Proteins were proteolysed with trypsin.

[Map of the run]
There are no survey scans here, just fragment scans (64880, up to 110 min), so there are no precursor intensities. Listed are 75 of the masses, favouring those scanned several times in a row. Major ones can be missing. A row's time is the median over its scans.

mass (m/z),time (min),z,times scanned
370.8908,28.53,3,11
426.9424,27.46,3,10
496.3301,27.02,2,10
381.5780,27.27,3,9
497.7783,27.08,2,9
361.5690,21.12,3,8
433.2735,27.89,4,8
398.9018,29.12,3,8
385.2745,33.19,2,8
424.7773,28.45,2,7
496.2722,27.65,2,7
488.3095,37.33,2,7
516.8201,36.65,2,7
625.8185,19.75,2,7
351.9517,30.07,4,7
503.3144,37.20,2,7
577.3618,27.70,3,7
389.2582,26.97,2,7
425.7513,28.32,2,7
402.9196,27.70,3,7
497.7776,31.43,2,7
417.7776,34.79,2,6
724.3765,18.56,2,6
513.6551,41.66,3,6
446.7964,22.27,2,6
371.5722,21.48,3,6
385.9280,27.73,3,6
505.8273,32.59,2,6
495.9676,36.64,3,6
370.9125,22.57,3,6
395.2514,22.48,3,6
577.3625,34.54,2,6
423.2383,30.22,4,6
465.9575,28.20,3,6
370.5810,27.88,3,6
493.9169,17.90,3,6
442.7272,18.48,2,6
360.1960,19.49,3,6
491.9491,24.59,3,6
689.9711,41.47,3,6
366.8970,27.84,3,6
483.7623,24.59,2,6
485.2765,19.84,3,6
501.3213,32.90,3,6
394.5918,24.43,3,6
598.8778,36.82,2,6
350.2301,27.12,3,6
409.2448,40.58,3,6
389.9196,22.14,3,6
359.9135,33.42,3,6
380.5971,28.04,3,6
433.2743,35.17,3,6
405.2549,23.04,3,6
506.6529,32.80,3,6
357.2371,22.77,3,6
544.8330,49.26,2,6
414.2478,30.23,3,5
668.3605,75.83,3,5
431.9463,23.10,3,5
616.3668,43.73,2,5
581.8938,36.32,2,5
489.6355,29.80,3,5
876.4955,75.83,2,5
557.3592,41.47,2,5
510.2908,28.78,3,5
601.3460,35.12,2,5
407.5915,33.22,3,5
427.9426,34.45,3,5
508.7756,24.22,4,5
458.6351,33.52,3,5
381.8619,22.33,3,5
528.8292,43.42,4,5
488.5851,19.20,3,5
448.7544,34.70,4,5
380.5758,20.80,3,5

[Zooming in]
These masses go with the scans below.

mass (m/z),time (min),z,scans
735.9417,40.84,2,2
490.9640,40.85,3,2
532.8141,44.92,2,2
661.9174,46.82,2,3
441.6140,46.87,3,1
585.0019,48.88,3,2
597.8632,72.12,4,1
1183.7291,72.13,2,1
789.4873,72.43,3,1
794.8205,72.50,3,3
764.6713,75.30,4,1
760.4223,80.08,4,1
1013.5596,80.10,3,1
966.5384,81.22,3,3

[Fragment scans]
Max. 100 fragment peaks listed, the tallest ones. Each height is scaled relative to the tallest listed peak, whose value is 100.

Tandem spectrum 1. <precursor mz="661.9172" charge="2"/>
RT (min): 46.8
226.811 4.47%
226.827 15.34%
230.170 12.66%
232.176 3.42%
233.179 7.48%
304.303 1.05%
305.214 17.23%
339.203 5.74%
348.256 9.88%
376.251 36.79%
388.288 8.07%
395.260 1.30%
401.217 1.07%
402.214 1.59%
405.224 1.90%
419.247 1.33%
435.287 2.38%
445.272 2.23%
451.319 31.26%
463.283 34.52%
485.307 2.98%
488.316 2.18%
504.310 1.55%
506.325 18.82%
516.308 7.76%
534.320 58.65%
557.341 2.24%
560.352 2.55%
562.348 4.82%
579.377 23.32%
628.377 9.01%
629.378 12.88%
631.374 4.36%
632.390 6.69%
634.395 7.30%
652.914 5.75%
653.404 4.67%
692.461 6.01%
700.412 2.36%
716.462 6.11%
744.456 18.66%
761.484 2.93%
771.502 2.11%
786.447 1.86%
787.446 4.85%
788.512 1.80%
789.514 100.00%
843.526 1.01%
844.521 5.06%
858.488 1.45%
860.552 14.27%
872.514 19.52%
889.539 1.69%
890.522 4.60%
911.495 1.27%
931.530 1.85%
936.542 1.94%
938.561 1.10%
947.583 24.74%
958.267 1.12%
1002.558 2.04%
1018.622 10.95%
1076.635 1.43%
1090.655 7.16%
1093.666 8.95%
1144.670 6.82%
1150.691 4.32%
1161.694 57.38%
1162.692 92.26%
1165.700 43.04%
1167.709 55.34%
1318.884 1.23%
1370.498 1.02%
Peak annotations: 451.319 is y1, 579.377 is y2, 692.461 is y3, 789.514 is y4, 395.260 is y4²⁺, 860.552 is y5, 947.583 is y6, 376.251 is b1, 463.283 is b2, 534.320 is b3, 631.374 is b4, 744.456 is b5, 872.514 is b6, 562.348 is y2-NH3, 771.502 is y4-H2O, 843.526 is y5-NH3, 445.272 is b2-H2O, 516.308 is b3-H2O, 348.256 is a1, 435.287 is a2, 506.325 is a3, 716.462 is a5, 844.521 is a6, 652.914 is p-H2O²⁺, 653.404 is p-NH3²⁺, 339.203 is int. PLQ, 305.214 is cleaved tag
Best match: (tmtpro)-ASAPLQK(tmtpro) (0.99)

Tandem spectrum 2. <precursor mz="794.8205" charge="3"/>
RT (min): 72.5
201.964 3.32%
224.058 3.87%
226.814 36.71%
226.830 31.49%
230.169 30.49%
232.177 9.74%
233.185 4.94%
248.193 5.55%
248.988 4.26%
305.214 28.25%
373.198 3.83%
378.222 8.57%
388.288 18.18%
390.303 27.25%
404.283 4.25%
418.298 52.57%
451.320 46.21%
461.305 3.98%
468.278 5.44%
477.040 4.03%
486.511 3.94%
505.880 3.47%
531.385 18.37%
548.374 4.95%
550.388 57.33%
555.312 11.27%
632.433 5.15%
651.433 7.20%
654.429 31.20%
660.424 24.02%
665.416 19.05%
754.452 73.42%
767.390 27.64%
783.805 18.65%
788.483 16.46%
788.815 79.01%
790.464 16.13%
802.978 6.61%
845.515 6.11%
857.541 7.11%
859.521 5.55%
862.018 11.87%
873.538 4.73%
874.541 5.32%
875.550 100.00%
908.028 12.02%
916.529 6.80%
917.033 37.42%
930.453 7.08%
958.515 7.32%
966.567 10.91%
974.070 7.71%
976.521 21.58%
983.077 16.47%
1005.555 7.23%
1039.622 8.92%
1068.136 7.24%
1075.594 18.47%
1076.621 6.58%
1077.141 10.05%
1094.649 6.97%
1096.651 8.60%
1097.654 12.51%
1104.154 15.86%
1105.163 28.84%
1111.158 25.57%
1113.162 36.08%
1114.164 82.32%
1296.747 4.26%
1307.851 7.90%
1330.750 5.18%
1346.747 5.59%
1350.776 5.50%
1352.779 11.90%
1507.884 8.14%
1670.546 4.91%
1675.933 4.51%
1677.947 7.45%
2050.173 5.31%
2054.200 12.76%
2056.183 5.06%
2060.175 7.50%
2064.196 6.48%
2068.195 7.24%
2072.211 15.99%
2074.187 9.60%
Peak annotations: no assignments
Best match: no confident match

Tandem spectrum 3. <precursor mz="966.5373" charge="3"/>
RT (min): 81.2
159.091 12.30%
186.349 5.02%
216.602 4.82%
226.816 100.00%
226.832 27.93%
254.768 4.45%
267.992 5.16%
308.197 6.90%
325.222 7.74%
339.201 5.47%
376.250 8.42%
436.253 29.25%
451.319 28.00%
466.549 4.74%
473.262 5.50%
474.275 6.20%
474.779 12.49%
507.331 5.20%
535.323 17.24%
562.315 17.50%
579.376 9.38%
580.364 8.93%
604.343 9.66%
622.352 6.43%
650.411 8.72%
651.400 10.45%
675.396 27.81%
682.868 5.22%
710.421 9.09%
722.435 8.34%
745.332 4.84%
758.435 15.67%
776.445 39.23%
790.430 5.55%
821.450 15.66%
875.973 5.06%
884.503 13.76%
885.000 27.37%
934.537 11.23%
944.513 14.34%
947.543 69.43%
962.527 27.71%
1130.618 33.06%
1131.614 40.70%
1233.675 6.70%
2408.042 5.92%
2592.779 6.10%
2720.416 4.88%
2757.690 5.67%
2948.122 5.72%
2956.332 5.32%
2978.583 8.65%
Peak annotations: 451.319 is y1, 580.364 is y2, 651.400 is y3, 722.435 is y4, 947.543 is y6, 474.275 is y6²⁺, 1233.675 is y9, 884.503 is y14²⁺, 376.250 is b1, 562.315 is b3, 675.396 is b4, 776.445 is b5, 962.527 is b6, 1130.618 is b8, 875.973 is y14-NH3²⁺, 758.435 is b5-H2O, 944.513 is b6-H2O, 934.537 is a6, 308.197 is int. PPI, 339.201 is int. PIQ, 436.253 is int. PPIQ, 535.323 is int. PPIQV, 604.343 is int. PAPPIQ, 622.352 is int. PPIQVS, 159.091 is immonium W, 885.000 is y14²⁺ isotope, 1131.614 is b8 isotope
Best match: (tmtpro)-AGEITWPAPPIQVSAQPQAAQ(deam)K(tmtpro) (0.95)

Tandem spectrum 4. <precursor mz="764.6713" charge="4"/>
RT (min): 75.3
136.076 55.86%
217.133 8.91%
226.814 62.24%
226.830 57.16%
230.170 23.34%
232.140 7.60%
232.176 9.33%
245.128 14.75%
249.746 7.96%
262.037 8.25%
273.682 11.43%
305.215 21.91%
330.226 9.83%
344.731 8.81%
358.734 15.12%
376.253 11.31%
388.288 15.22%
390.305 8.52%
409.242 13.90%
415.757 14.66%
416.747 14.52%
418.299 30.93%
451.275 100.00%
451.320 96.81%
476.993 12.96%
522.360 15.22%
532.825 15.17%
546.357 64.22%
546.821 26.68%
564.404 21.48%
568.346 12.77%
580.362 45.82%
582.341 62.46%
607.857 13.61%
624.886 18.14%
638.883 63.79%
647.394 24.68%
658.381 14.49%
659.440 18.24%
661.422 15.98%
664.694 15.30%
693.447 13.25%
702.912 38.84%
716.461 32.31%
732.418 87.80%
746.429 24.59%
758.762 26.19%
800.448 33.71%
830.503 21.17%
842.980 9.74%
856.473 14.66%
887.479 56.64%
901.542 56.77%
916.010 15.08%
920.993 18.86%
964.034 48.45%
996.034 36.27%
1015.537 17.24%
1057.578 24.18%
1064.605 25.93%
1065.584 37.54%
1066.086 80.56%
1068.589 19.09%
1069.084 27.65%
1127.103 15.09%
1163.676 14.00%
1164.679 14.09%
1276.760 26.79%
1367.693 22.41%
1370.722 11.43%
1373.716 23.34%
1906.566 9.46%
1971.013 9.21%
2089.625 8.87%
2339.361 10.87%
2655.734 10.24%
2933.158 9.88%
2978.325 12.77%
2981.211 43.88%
Peak annotations: 451.320 is y1, 564.404 is y2, 693.447 is y3, 996.034 is y11²⁺, 418.299 is b1, 546.357 is b2, 659.440 is b3, 716.461 is b4, 830.503 is b5, 901.542 is b6, 1064.605 is b7, 800.448 is y8-H2O²⁺, 964.034 is y11-CH4SO²⁺, 390.305 is a1, 136.076 is immonium Y, 305.215 is cleaved tag
Best match: (tmtpro)-IQIGNAYPFEEEK(tmtpro)SM(ox)EIK(tmtpro) isolated at M+1 (0.95)

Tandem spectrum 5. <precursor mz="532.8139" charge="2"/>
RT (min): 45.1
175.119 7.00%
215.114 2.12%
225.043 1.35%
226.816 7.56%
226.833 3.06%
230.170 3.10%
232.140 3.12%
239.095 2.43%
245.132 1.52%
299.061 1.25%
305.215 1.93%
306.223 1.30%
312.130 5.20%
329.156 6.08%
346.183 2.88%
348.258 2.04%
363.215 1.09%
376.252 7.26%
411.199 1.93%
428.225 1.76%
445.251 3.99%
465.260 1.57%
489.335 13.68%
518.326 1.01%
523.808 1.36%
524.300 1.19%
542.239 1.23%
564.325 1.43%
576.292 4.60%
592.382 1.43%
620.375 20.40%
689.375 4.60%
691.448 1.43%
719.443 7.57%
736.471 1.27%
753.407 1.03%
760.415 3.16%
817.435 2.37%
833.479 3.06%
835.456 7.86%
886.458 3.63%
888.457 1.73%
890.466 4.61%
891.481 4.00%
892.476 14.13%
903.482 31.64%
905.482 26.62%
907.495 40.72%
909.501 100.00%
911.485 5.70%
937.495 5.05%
Peak annotations: 175.119 is y1, 232.140 is y2, 346.183 is y3, 445.251 is y4, 576.292 is y5, 689.375 is y6, 376.252 is b1, 489.335 is b2, 620.375 is b3, 719.443 is b4, 833.479 is b5, 215.114 is y2-NH3, 329.156 is y3-NH3, 428.225 is y4-NH3, 348.258 is a1, 592.382 is a3, 691.448 is a4, 523.808 is p-H2O²⁺, 524.300 is p-NH3²⁺, 305.215 is cleaved tag
Best match: (tmtpro)-AIMVNGR (0.99)

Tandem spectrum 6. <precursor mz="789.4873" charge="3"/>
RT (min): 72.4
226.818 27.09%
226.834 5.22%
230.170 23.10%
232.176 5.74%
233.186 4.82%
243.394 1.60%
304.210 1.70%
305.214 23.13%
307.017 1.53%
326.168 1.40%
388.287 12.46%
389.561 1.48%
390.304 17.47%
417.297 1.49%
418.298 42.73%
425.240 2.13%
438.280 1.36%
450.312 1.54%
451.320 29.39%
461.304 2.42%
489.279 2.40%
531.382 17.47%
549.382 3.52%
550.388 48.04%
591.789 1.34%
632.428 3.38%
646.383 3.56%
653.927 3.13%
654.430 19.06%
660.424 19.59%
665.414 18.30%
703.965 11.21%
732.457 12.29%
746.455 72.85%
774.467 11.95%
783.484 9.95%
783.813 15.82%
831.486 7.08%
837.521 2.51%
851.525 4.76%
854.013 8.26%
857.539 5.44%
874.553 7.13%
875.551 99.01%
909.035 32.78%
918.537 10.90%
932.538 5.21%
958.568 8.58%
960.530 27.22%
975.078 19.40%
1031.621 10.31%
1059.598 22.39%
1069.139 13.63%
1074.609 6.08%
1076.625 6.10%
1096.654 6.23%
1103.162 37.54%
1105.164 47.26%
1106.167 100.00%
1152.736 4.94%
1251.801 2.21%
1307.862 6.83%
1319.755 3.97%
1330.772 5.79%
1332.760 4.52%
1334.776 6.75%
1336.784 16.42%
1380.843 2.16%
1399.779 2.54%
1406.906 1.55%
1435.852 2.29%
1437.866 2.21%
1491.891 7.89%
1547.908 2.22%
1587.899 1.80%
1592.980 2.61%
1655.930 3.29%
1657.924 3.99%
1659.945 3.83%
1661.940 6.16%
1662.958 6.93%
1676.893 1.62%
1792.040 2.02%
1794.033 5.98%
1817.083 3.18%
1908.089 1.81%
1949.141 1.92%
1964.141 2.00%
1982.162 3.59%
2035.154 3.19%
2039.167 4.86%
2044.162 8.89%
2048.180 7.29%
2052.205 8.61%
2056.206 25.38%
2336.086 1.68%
Peak annotations: 451.320 is y1, 550.388 is y2, 665.414 is y3, 875.551 is y5, 438.280 is y5²⁺, 1307.862 is y6, 654.430 is y6²⁺, 703.965 is y7²⁺, 1592.980 is y9, 854.013 is y10²⁺, 918.537 is y11²⁺, 1949.141 is y12, 975.078 is y12²⁺, 418.298 is b1, 531.382 is b2, 660.424 is b3, 774.467 is b4, 831.486 is b5, 960.530 is b6, 1059.598 is b7, 1491.891 is b8, 746.455 is b8²⁺, 851.525 is b10²⁺, 909.035 is b11²⁺, 958.568 is b12²⁺, 857.539 is y5-H2O, 390.304 is a1, 632.428 is a3, 932.538 is a6, 783.484 is p-H2O³⁺, 783.813 is p-NH3³⁺, 326.168 is int. PLD, 425.240 is int. PLDV, 305.214 is cleaved tag
Best match: (tmtpro)-ILENGEVK(tmtpro)PLDVK(tmtpro) (0.99)

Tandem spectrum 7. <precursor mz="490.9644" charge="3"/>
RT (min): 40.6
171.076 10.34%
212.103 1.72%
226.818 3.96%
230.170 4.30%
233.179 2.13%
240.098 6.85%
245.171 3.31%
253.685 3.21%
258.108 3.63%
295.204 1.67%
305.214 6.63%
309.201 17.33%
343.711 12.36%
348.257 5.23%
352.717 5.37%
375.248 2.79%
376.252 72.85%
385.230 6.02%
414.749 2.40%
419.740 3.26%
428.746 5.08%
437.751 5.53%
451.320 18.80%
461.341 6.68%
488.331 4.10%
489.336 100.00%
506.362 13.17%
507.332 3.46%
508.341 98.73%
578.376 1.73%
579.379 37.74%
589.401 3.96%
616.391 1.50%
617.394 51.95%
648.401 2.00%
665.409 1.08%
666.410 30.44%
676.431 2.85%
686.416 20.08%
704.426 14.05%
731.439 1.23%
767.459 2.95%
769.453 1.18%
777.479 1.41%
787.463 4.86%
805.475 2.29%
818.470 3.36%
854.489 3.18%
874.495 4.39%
Peak annotations: 451.320 is y1, 508.341 is y2, 579.379 is y3, 666.410 is y4, 767.459 is y5, 854.489 is y6, 376.252 is b1, 489.336 is b2, 617.394 is b3, 704.426 is b4, 805.475 is b5, 648.401 is y4-H2O, 686.416 is b4-H2O, 787.463 is b5-H2O, 874.495 is b6-H2O, 348.257 is a1, 461.341 is a2, 589.401 is a3, 676.431 is a4, 777.479 is a5, 305.214 is cleaved tag
Best match: (tmtpro)-AIQSTSAGK(tmtpro) (0.99)

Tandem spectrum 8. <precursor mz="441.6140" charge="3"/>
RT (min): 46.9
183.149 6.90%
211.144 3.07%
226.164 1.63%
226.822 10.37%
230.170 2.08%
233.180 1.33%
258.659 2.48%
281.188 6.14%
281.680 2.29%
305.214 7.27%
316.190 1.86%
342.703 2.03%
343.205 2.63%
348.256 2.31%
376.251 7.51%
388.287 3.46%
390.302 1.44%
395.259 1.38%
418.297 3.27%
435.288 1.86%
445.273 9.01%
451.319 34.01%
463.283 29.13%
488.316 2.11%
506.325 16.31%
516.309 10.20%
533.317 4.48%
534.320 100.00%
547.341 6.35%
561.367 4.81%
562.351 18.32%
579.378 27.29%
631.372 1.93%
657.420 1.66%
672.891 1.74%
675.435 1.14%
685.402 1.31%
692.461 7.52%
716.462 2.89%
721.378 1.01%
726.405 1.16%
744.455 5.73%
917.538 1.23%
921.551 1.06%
Same neutral mass as scan 1, in a different charge state and at about the same time. Shared peaks include scan 1's b2, b3, b4, b5, y1, y2, y3 and y4²⁺.
Peak annotations: 451.319 is y1, 226.164 is y1²⁺, 579.378 is y2, 692.461 is y3, 395.259 is y4²⁺, 376.251 is b1, 463.283 is b2, 534.320 is b3, 631.372 is b4, 744.455 is b5, 561.367 is y2-H2O, 562.351 is y2-NH3, 281.680 is y2-NH3²⁺, 675.435 is y3-NH3, 445.273 is b2-H2O, 516.309 is b3-H2O, 348.256 is a1, 435.288 is a2, 506.325 is a3, 716.462 is a5, 183.149 is int. PL-CO, 211.144 is int. PL, 305.214 is cleaved tag
Best match: (tmtpro)-ASAPLQK(tmtpro) (0.99)

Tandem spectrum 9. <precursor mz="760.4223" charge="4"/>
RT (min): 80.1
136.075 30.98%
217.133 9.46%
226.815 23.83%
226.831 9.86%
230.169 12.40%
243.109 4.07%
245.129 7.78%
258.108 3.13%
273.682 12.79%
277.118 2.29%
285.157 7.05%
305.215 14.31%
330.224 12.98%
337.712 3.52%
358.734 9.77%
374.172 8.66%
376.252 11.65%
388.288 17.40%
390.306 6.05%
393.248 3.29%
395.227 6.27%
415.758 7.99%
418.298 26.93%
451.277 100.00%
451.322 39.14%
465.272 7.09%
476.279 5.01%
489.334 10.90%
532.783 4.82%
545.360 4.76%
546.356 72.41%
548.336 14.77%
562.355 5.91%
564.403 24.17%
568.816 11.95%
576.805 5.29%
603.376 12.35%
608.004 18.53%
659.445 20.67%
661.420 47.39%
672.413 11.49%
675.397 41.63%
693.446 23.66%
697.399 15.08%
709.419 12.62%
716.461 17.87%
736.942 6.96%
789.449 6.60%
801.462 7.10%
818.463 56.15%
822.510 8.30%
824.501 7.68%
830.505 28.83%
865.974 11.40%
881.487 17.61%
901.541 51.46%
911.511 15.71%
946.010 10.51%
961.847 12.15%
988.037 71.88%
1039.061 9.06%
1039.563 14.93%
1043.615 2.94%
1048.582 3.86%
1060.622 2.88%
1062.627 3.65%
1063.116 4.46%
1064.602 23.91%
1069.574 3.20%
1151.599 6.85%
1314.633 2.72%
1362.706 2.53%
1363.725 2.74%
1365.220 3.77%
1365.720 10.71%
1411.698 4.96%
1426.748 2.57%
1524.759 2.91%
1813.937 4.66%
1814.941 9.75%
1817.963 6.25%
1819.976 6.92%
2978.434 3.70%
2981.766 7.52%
Peak annotations: 451.322 is y1, 564.403 is y2, 693.446 is y3, 911.511 is y5, 672.413 is y6²⁺, 736.942 is y7²⁺, 801.462 is y8²⁺, 865.974 is y9²⁺, 988.037 is y11²⁺, 1069.574 is y12²⁺, 418.298 is b1, 546.356 is b2, 659.445 is b3, 716.461 is b4, 830.505 is b5, 901.541 is b6, 1064.602 is b7, 390.306 is a1, 217.133 is int. PF-CO, 243.109 is int. GNA, 245.129 is int. PF, 277.118 is int. FE, 285.157 is int. IGN, 374.172 is int. PFE, 562.355 is int. EK(tmtpro), 136.075 is immonium Y, 305.215 is cleaved tag
Best match: (tmtpro)-IQIGNAYPFEEEK(tmtpro)SMEIK(tmtpro) (0.99)

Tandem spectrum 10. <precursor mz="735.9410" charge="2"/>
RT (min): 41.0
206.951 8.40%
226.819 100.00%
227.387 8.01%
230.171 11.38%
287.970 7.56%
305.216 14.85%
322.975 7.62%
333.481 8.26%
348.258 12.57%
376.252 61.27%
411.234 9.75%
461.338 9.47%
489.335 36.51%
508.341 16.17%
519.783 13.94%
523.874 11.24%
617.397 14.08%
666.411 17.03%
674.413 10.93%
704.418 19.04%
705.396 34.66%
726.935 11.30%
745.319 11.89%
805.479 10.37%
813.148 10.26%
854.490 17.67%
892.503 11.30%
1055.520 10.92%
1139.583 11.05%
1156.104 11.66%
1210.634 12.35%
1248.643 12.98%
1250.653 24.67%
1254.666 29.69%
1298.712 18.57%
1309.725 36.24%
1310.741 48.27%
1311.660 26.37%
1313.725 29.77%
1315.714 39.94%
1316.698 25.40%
Same neutral mass as scan 7, at another charge and at about the same time. Recurring here: that scan's b1, b2, b3, b5, y2, y4 and y6.
Peak annotations: 508.341 is y2, 666.411 is y4, 854.490 is y6, 376.252 is b1, 489.335 is b2, 617.397 is b3, 805.479 is b5, 892.503 is b6, 348.258 is a1, 461.338 is a2, 726.935 is p-H2O²⁺, 305.216 is cleaved tag
Best match: (tmtpro)-AIQSTSAGK(tmtpro) (0.99)

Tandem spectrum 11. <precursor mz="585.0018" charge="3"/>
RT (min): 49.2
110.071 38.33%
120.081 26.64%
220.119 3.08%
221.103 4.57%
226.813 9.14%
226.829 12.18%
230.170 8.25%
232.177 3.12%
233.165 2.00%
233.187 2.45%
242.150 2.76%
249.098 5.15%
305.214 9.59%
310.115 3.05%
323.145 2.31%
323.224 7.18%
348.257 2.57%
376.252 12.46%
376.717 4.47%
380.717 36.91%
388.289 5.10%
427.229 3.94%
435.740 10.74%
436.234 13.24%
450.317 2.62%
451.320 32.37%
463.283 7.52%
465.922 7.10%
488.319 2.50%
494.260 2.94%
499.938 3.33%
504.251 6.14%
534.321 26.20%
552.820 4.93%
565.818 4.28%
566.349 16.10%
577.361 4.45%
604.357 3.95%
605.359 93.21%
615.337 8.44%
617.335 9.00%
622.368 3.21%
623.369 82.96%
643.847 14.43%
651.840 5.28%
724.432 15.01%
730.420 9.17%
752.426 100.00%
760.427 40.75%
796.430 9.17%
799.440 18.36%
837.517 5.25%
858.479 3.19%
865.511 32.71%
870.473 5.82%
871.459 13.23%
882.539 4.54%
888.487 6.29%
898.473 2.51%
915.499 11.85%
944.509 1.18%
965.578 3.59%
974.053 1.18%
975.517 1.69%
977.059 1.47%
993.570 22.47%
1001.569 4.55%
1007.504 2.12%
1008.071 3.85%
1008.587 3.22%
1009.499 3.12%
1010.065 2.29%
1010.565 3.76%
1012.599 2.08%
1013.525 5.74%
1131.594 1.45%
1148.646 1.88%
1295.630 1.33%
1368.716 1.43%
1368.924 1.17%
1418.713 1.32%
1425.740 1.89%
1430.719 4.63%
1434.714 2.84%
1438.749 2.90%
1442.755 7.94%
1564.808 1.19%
Peak annotations: 451.320 is y1, 566.349 is y2, 623.369 is y3, 760.427 is y4, 380.717 is y4²⁺, 888.487 is y5, 1001.569 is y6, 1148.646 is y7, 376.252 is b1, 463.283 is b2, 534.321 is b3, 605.359 is b4, 752.426 is b5, 865.511 is b6, 993.570 is b7, 565.818 is b8²⁺, 651.840 is b10²⁺, 870.473 is y5-H2O, 871.459 is y5-NH3, 435.740 is y5-H2O²⁺, 436.234 is y5-NH3²⁺, 348.257 is a1, 577.361 is a4, 724.432 is a5, 837.517 is a6, 965.578 is a7, 242.150 is int. IQ, 310.115 is int. HGD, 323.145 is int. QHG, 110.071 is immonium H, 120.081 is immonium F, 305.214 is cleaved tag
Best match: (tmtpro)-ASAAFIQHGDK(tmtpro) (0.99)

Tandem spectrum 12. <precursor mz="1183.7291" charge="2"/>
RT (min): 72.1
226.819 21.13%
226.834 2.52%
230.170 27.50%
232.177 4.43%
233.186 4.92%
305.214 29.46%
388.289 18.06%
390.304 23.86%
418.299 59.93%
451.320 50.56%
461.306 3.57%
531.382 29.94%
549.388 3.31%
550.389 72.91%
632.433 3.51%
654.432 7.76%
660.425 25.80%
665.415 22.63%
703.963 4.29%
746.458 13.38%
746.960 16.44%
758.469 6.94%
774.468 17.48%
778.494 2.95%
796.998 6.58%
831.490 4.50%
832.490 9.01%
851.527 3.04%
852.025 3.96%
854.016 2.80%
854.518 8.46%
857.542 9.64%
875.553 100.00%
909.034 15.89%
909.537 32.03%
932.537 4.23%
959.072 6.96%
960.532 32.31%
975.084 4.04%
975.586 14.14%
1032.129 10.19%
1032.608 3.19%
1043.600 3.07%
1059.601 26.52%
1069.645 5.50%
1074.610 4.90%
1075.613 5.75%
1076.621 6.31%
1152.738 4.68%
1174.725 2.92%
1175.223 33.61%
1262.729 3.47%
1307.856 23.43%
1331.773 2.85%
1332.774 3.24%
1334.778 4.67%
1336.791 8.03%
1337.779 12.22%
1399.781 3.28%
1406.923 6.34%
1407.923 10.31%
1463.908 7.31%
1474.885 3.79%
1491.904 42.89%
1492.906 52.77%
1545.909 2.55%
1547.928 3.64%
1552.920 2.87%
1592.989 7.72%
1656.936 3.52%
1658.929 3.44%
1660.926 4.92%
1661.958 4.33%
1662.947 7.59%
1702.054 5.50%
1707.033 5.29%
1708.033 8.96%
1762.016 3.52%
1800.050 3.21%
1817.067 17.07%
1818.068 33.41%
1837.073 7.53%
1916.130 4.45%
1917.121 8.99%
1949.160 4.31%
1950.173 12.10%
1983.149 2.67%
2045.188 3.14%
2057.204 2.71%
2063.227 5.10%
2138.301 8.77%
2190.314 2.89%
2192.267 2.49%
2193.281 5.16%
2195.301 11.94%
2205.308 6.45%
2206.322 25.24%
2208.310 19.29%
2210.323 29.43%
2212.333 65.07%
The same neutral mass as scan 6, in a different charge state and at about the same time. The peaks in common include that scan's y5, y6, y6²⁺, y7²⁺, y9, y10²⁺, y12 and y12²⁺.
Peak annotations: 451.320 is y1, 550.389 is y2, 665.415 is y3, 778.494 is y4, 875.553 is y5, 1307.856 is y6, 654.432 is y6²⁺, 1406.923 is y7, 703.963 is y7²⁺, 1592.989 is y9, 796.998 is y9²⁺, 1707.033 is y10, 854.016 is y10²⁺, 1949.160 is y12, 975.084 is y12²⁺, 418.299 is b1, 531.382 is b2, 660.425 is b3, 774.468 is b4, 831.490 is b5, 960.532 is b6, 1059.601 is b7, 1491.904 is b8, 746.458 is b8²⁺, 1702.054 is b10, 851.527 is b10²⁺, 1817.067 is b11, 909.034 is b11²⁺, 1916.130 is b12, 857.542 is y5-H2O, 1818.068 is y11-H2O, 909.537 is y11-H2O²⁺, 1474.885 is b8-NH3, 1800.050 is b11-NH3, 390.304 is a1, 632.433 is a3, 932.537 is a6, 1463.908 is a8, 1174.725 is p-H2O²⁺, 1175.223 is p-NH3²⁺, 758.469 is int. EVK(tmtpro)P, 305.214 is cleaved tag, 746.960 is b8²⁺ isotope, 852.025 is b10²⁺ isotope, 1407.923 is y7 isotope, 1492.906 is b8 isotope, 1708.033 is y10 isotope, 1917.121 is b12 isotope
Best match: (tmtpro)-ILENGEVK(tmtpro)PLDVK(tmtpro) (0.99)

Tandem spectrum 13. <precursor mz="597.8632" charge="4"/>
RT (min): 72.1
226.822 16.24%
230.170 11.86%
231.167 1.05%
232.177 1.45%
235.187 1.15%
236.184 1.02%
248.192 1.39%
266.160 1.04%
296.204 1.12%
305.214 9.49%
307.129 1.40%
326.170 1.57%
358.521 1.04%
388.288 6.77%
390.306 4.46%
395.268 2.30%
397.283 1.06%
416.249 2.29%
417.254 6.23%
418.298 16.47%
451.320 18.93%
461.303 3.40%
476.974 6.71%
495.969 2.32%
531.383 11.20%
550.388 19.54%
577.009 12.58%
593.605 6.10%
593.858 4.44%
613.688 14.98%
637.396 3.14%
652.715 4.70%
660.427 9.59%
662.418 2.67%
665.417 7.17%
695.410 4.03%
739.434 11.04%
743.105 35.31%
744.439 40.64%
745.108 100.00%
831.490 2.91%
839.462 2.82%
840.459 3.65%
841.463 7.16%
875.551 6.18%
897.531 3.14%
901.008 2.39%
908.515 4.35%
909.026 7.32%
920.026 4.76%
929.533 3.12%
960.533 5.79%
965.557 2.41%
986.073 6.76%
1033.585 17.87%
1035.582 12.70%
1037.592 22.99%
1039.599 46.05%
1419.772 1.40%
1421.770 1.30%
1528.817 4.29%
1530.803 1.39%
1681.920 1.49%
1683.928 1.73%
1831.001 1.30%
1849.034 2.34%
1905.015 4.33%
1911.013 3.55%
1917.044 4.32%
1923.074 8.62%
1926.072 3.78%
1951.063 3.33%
Compared with scan 12, this peptide measures about 21.98 Da heavier. Recurring here: that scan's b1, b2, b3, b5, b6, y1 and y2. Shifted by that mass, divided by the ion's charge: scan 12's b11²⁺ to 920.026, y5 to 897.531, y6²⁺ to 665.417, y12²⁺ to 986.073.
Peak annotations: 451.320 is y1, 550.388 is y2, 897.531 is y5, 665.417 is y6²⁺, 476.974 is y7³⁺, 577.009 is y10³⁺, 929.533 is y11²⁺, 986.073 is y12²⁺, 418.298 is b1, 531.383 is b2, 660.427 is b3, 831.490 is b5, 960.533 is b6, 920.026 is b11²⁺, 390.306 is a1, 593.605 is p-NH3⁴⁺, 305.214 is cleaved tag, 593.858 is p-NH3⁴⁺ isotope
Best match: (tmtpro)-ILENGEVK(tmtpro)PLDVK(tmtpro) and a sodium ion in place of a proton (+21.982 Da), position not fixed by the fragments (0.90)

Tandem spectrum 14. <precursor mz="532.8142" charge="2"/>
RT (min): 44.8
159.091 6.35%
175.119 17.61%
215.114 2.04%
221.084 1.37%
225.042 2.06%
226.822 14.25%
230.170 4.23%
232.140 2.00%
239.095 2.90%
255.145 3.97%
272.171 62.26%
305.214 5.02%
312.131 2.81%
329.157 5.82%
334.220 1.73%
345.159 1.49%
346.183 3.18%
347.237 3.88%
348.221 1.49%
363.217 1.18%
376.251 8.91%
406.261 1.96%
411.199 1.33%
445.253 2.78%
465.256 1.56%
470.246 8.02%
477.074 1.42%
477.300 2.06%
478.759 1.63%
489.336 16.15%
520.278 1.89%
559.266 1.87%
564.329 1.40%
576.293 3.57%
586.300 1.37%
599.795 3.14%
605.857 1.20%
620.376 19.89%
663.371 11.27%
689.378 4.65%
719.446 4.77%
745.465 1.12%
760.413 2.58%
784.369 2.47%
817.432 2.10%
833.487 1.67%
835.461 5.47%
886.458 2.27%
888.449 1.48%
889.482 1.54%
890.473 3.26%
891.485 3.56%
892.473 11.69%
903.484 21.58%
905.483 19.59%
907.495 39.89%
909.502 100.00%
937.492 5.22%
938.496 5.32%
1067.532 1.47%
The same precursor as scan 5 and at about the same time. The peaks in common include scan 5's b4, b5, y1, y2, y3, y4, y5 and y6.
Peak annotations: 175.119 is y1, 232.140 is y2, 346.183 is y3, 445.253 is y4, 576.293 is y5, 689.378 is y6, 376.251 is b1, 489.336 is b2, 620.376 is b3, 719.446 is b4, 833.487 is b5, 215.114 is y2-NH3, 329.157 is y3-NH3, 559.266 is y5-NH3, 305.214 is cleaved tag
Best match: (tmtpro)-AIMVNGR (0.99)

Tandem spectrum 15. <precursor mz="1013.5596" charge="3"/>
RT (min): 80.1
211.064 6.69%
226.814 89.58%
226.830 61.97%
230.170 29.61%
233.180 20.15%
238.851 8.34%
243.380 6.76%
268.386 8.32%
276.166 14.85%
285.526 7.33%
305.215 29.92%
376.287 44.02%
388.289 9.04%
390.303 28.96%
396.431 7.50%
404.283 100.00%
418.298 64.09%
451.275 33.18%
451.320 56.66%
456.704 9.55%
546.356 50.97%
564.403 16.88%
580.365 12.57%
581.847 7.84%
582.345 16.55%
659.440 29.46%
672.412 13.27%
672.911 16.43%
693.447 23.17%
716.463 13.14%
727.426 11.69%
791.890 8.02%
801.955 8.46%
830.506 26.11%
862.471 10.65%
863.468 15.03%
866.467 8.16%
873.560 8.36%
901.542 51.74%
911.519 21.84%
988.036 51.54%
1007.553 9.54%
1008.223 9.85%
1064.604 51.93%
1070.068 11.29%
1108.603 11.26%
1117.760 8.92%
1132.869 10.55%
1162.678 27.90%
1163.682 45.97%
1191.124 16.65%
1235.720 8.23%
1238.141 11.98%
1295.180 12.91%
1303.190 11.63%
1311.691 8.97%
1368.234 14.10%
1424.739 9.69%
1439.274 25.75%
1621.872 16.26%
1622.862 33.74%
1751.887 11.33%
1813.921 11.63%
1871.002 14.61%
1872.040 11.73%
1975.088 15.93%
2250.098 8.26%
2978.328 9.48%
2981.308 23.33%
Same neutral mass as scan 9, at another charge and at about the same time. Shared peaks include that scan's b6, b7, y1, y2, y3, y5, y6²⁺ and y11²⁺.
Peak annotations: 451.320 is y1, 564.403 is y2, 693.447 is y3, 911.519 is y5, 672.412 is y6²⁺, 988.036 is y11²⁺, 418.298 is b1, 546.356 is b2, 659.440 is b3, 716.463 is b4, 830.506 is b5, 901.542 is b6, 1064.604 is b7, 1238.141 is b16²⁺, 390.303 is a1, 1007.553 is p-H2O³⁺, 305.215 is cleaved tag, 672.911 is y6²⁺ isotope
Best match: (tmtpro)-IQIGNAYPFEEEK(tmtpro)SMEIK(tmtpro) (0.99)

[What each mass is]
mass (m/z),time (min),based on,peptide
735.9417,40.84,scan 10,(tmtpro)-AIQSTSAGK(tmtpro)
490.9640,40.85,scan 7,(tmtpro)-AIQSTSAGK(tmtpro)
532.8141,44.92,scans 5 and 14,(tmtpro)-AIMVNGR
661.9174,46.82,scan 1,(tmtpro)-ASAPLQK(tmtpro)
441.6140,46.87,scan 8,(tmtpro)-ASAPLQK(tmtpro)
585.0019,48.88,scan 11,(tmtpro)-ASAAFIQHGDK(tmtpro)
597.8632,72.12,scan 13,(tmtpro)-ILENGEVK(tmtpro)PLDVK(tmtpro) + a sodium ion in place of a proton (+21.982 Da) (site open)
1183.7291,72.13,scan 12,(tmtpro)-ILENGEVK(tmtpro)PLDVK(tmtpro)
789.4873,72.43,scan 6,(tmtpro)-ILENGEVK(tmtpro)PLDVK(tmtpro)
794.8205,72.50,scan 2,not assigned
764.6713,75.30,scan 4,(tmtpro)-IQIGNAYPFEEEK(tmtpro)SM(ox)EIK(tmtpro) isolated at M+1
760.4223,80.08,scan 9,(tmtpro)-IQIGNAYPFEEEK(tmtpro)SMEIK(tmtpro)
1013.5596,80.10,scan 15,(tmtpro)-IQIGNAYPFEEEK(tmtpro)SMEIK(tmtpro)
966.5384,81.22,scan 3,(tmtpro)-AGEITWPAPPIQVSAQPQAAQ(deam)K(tmtpro)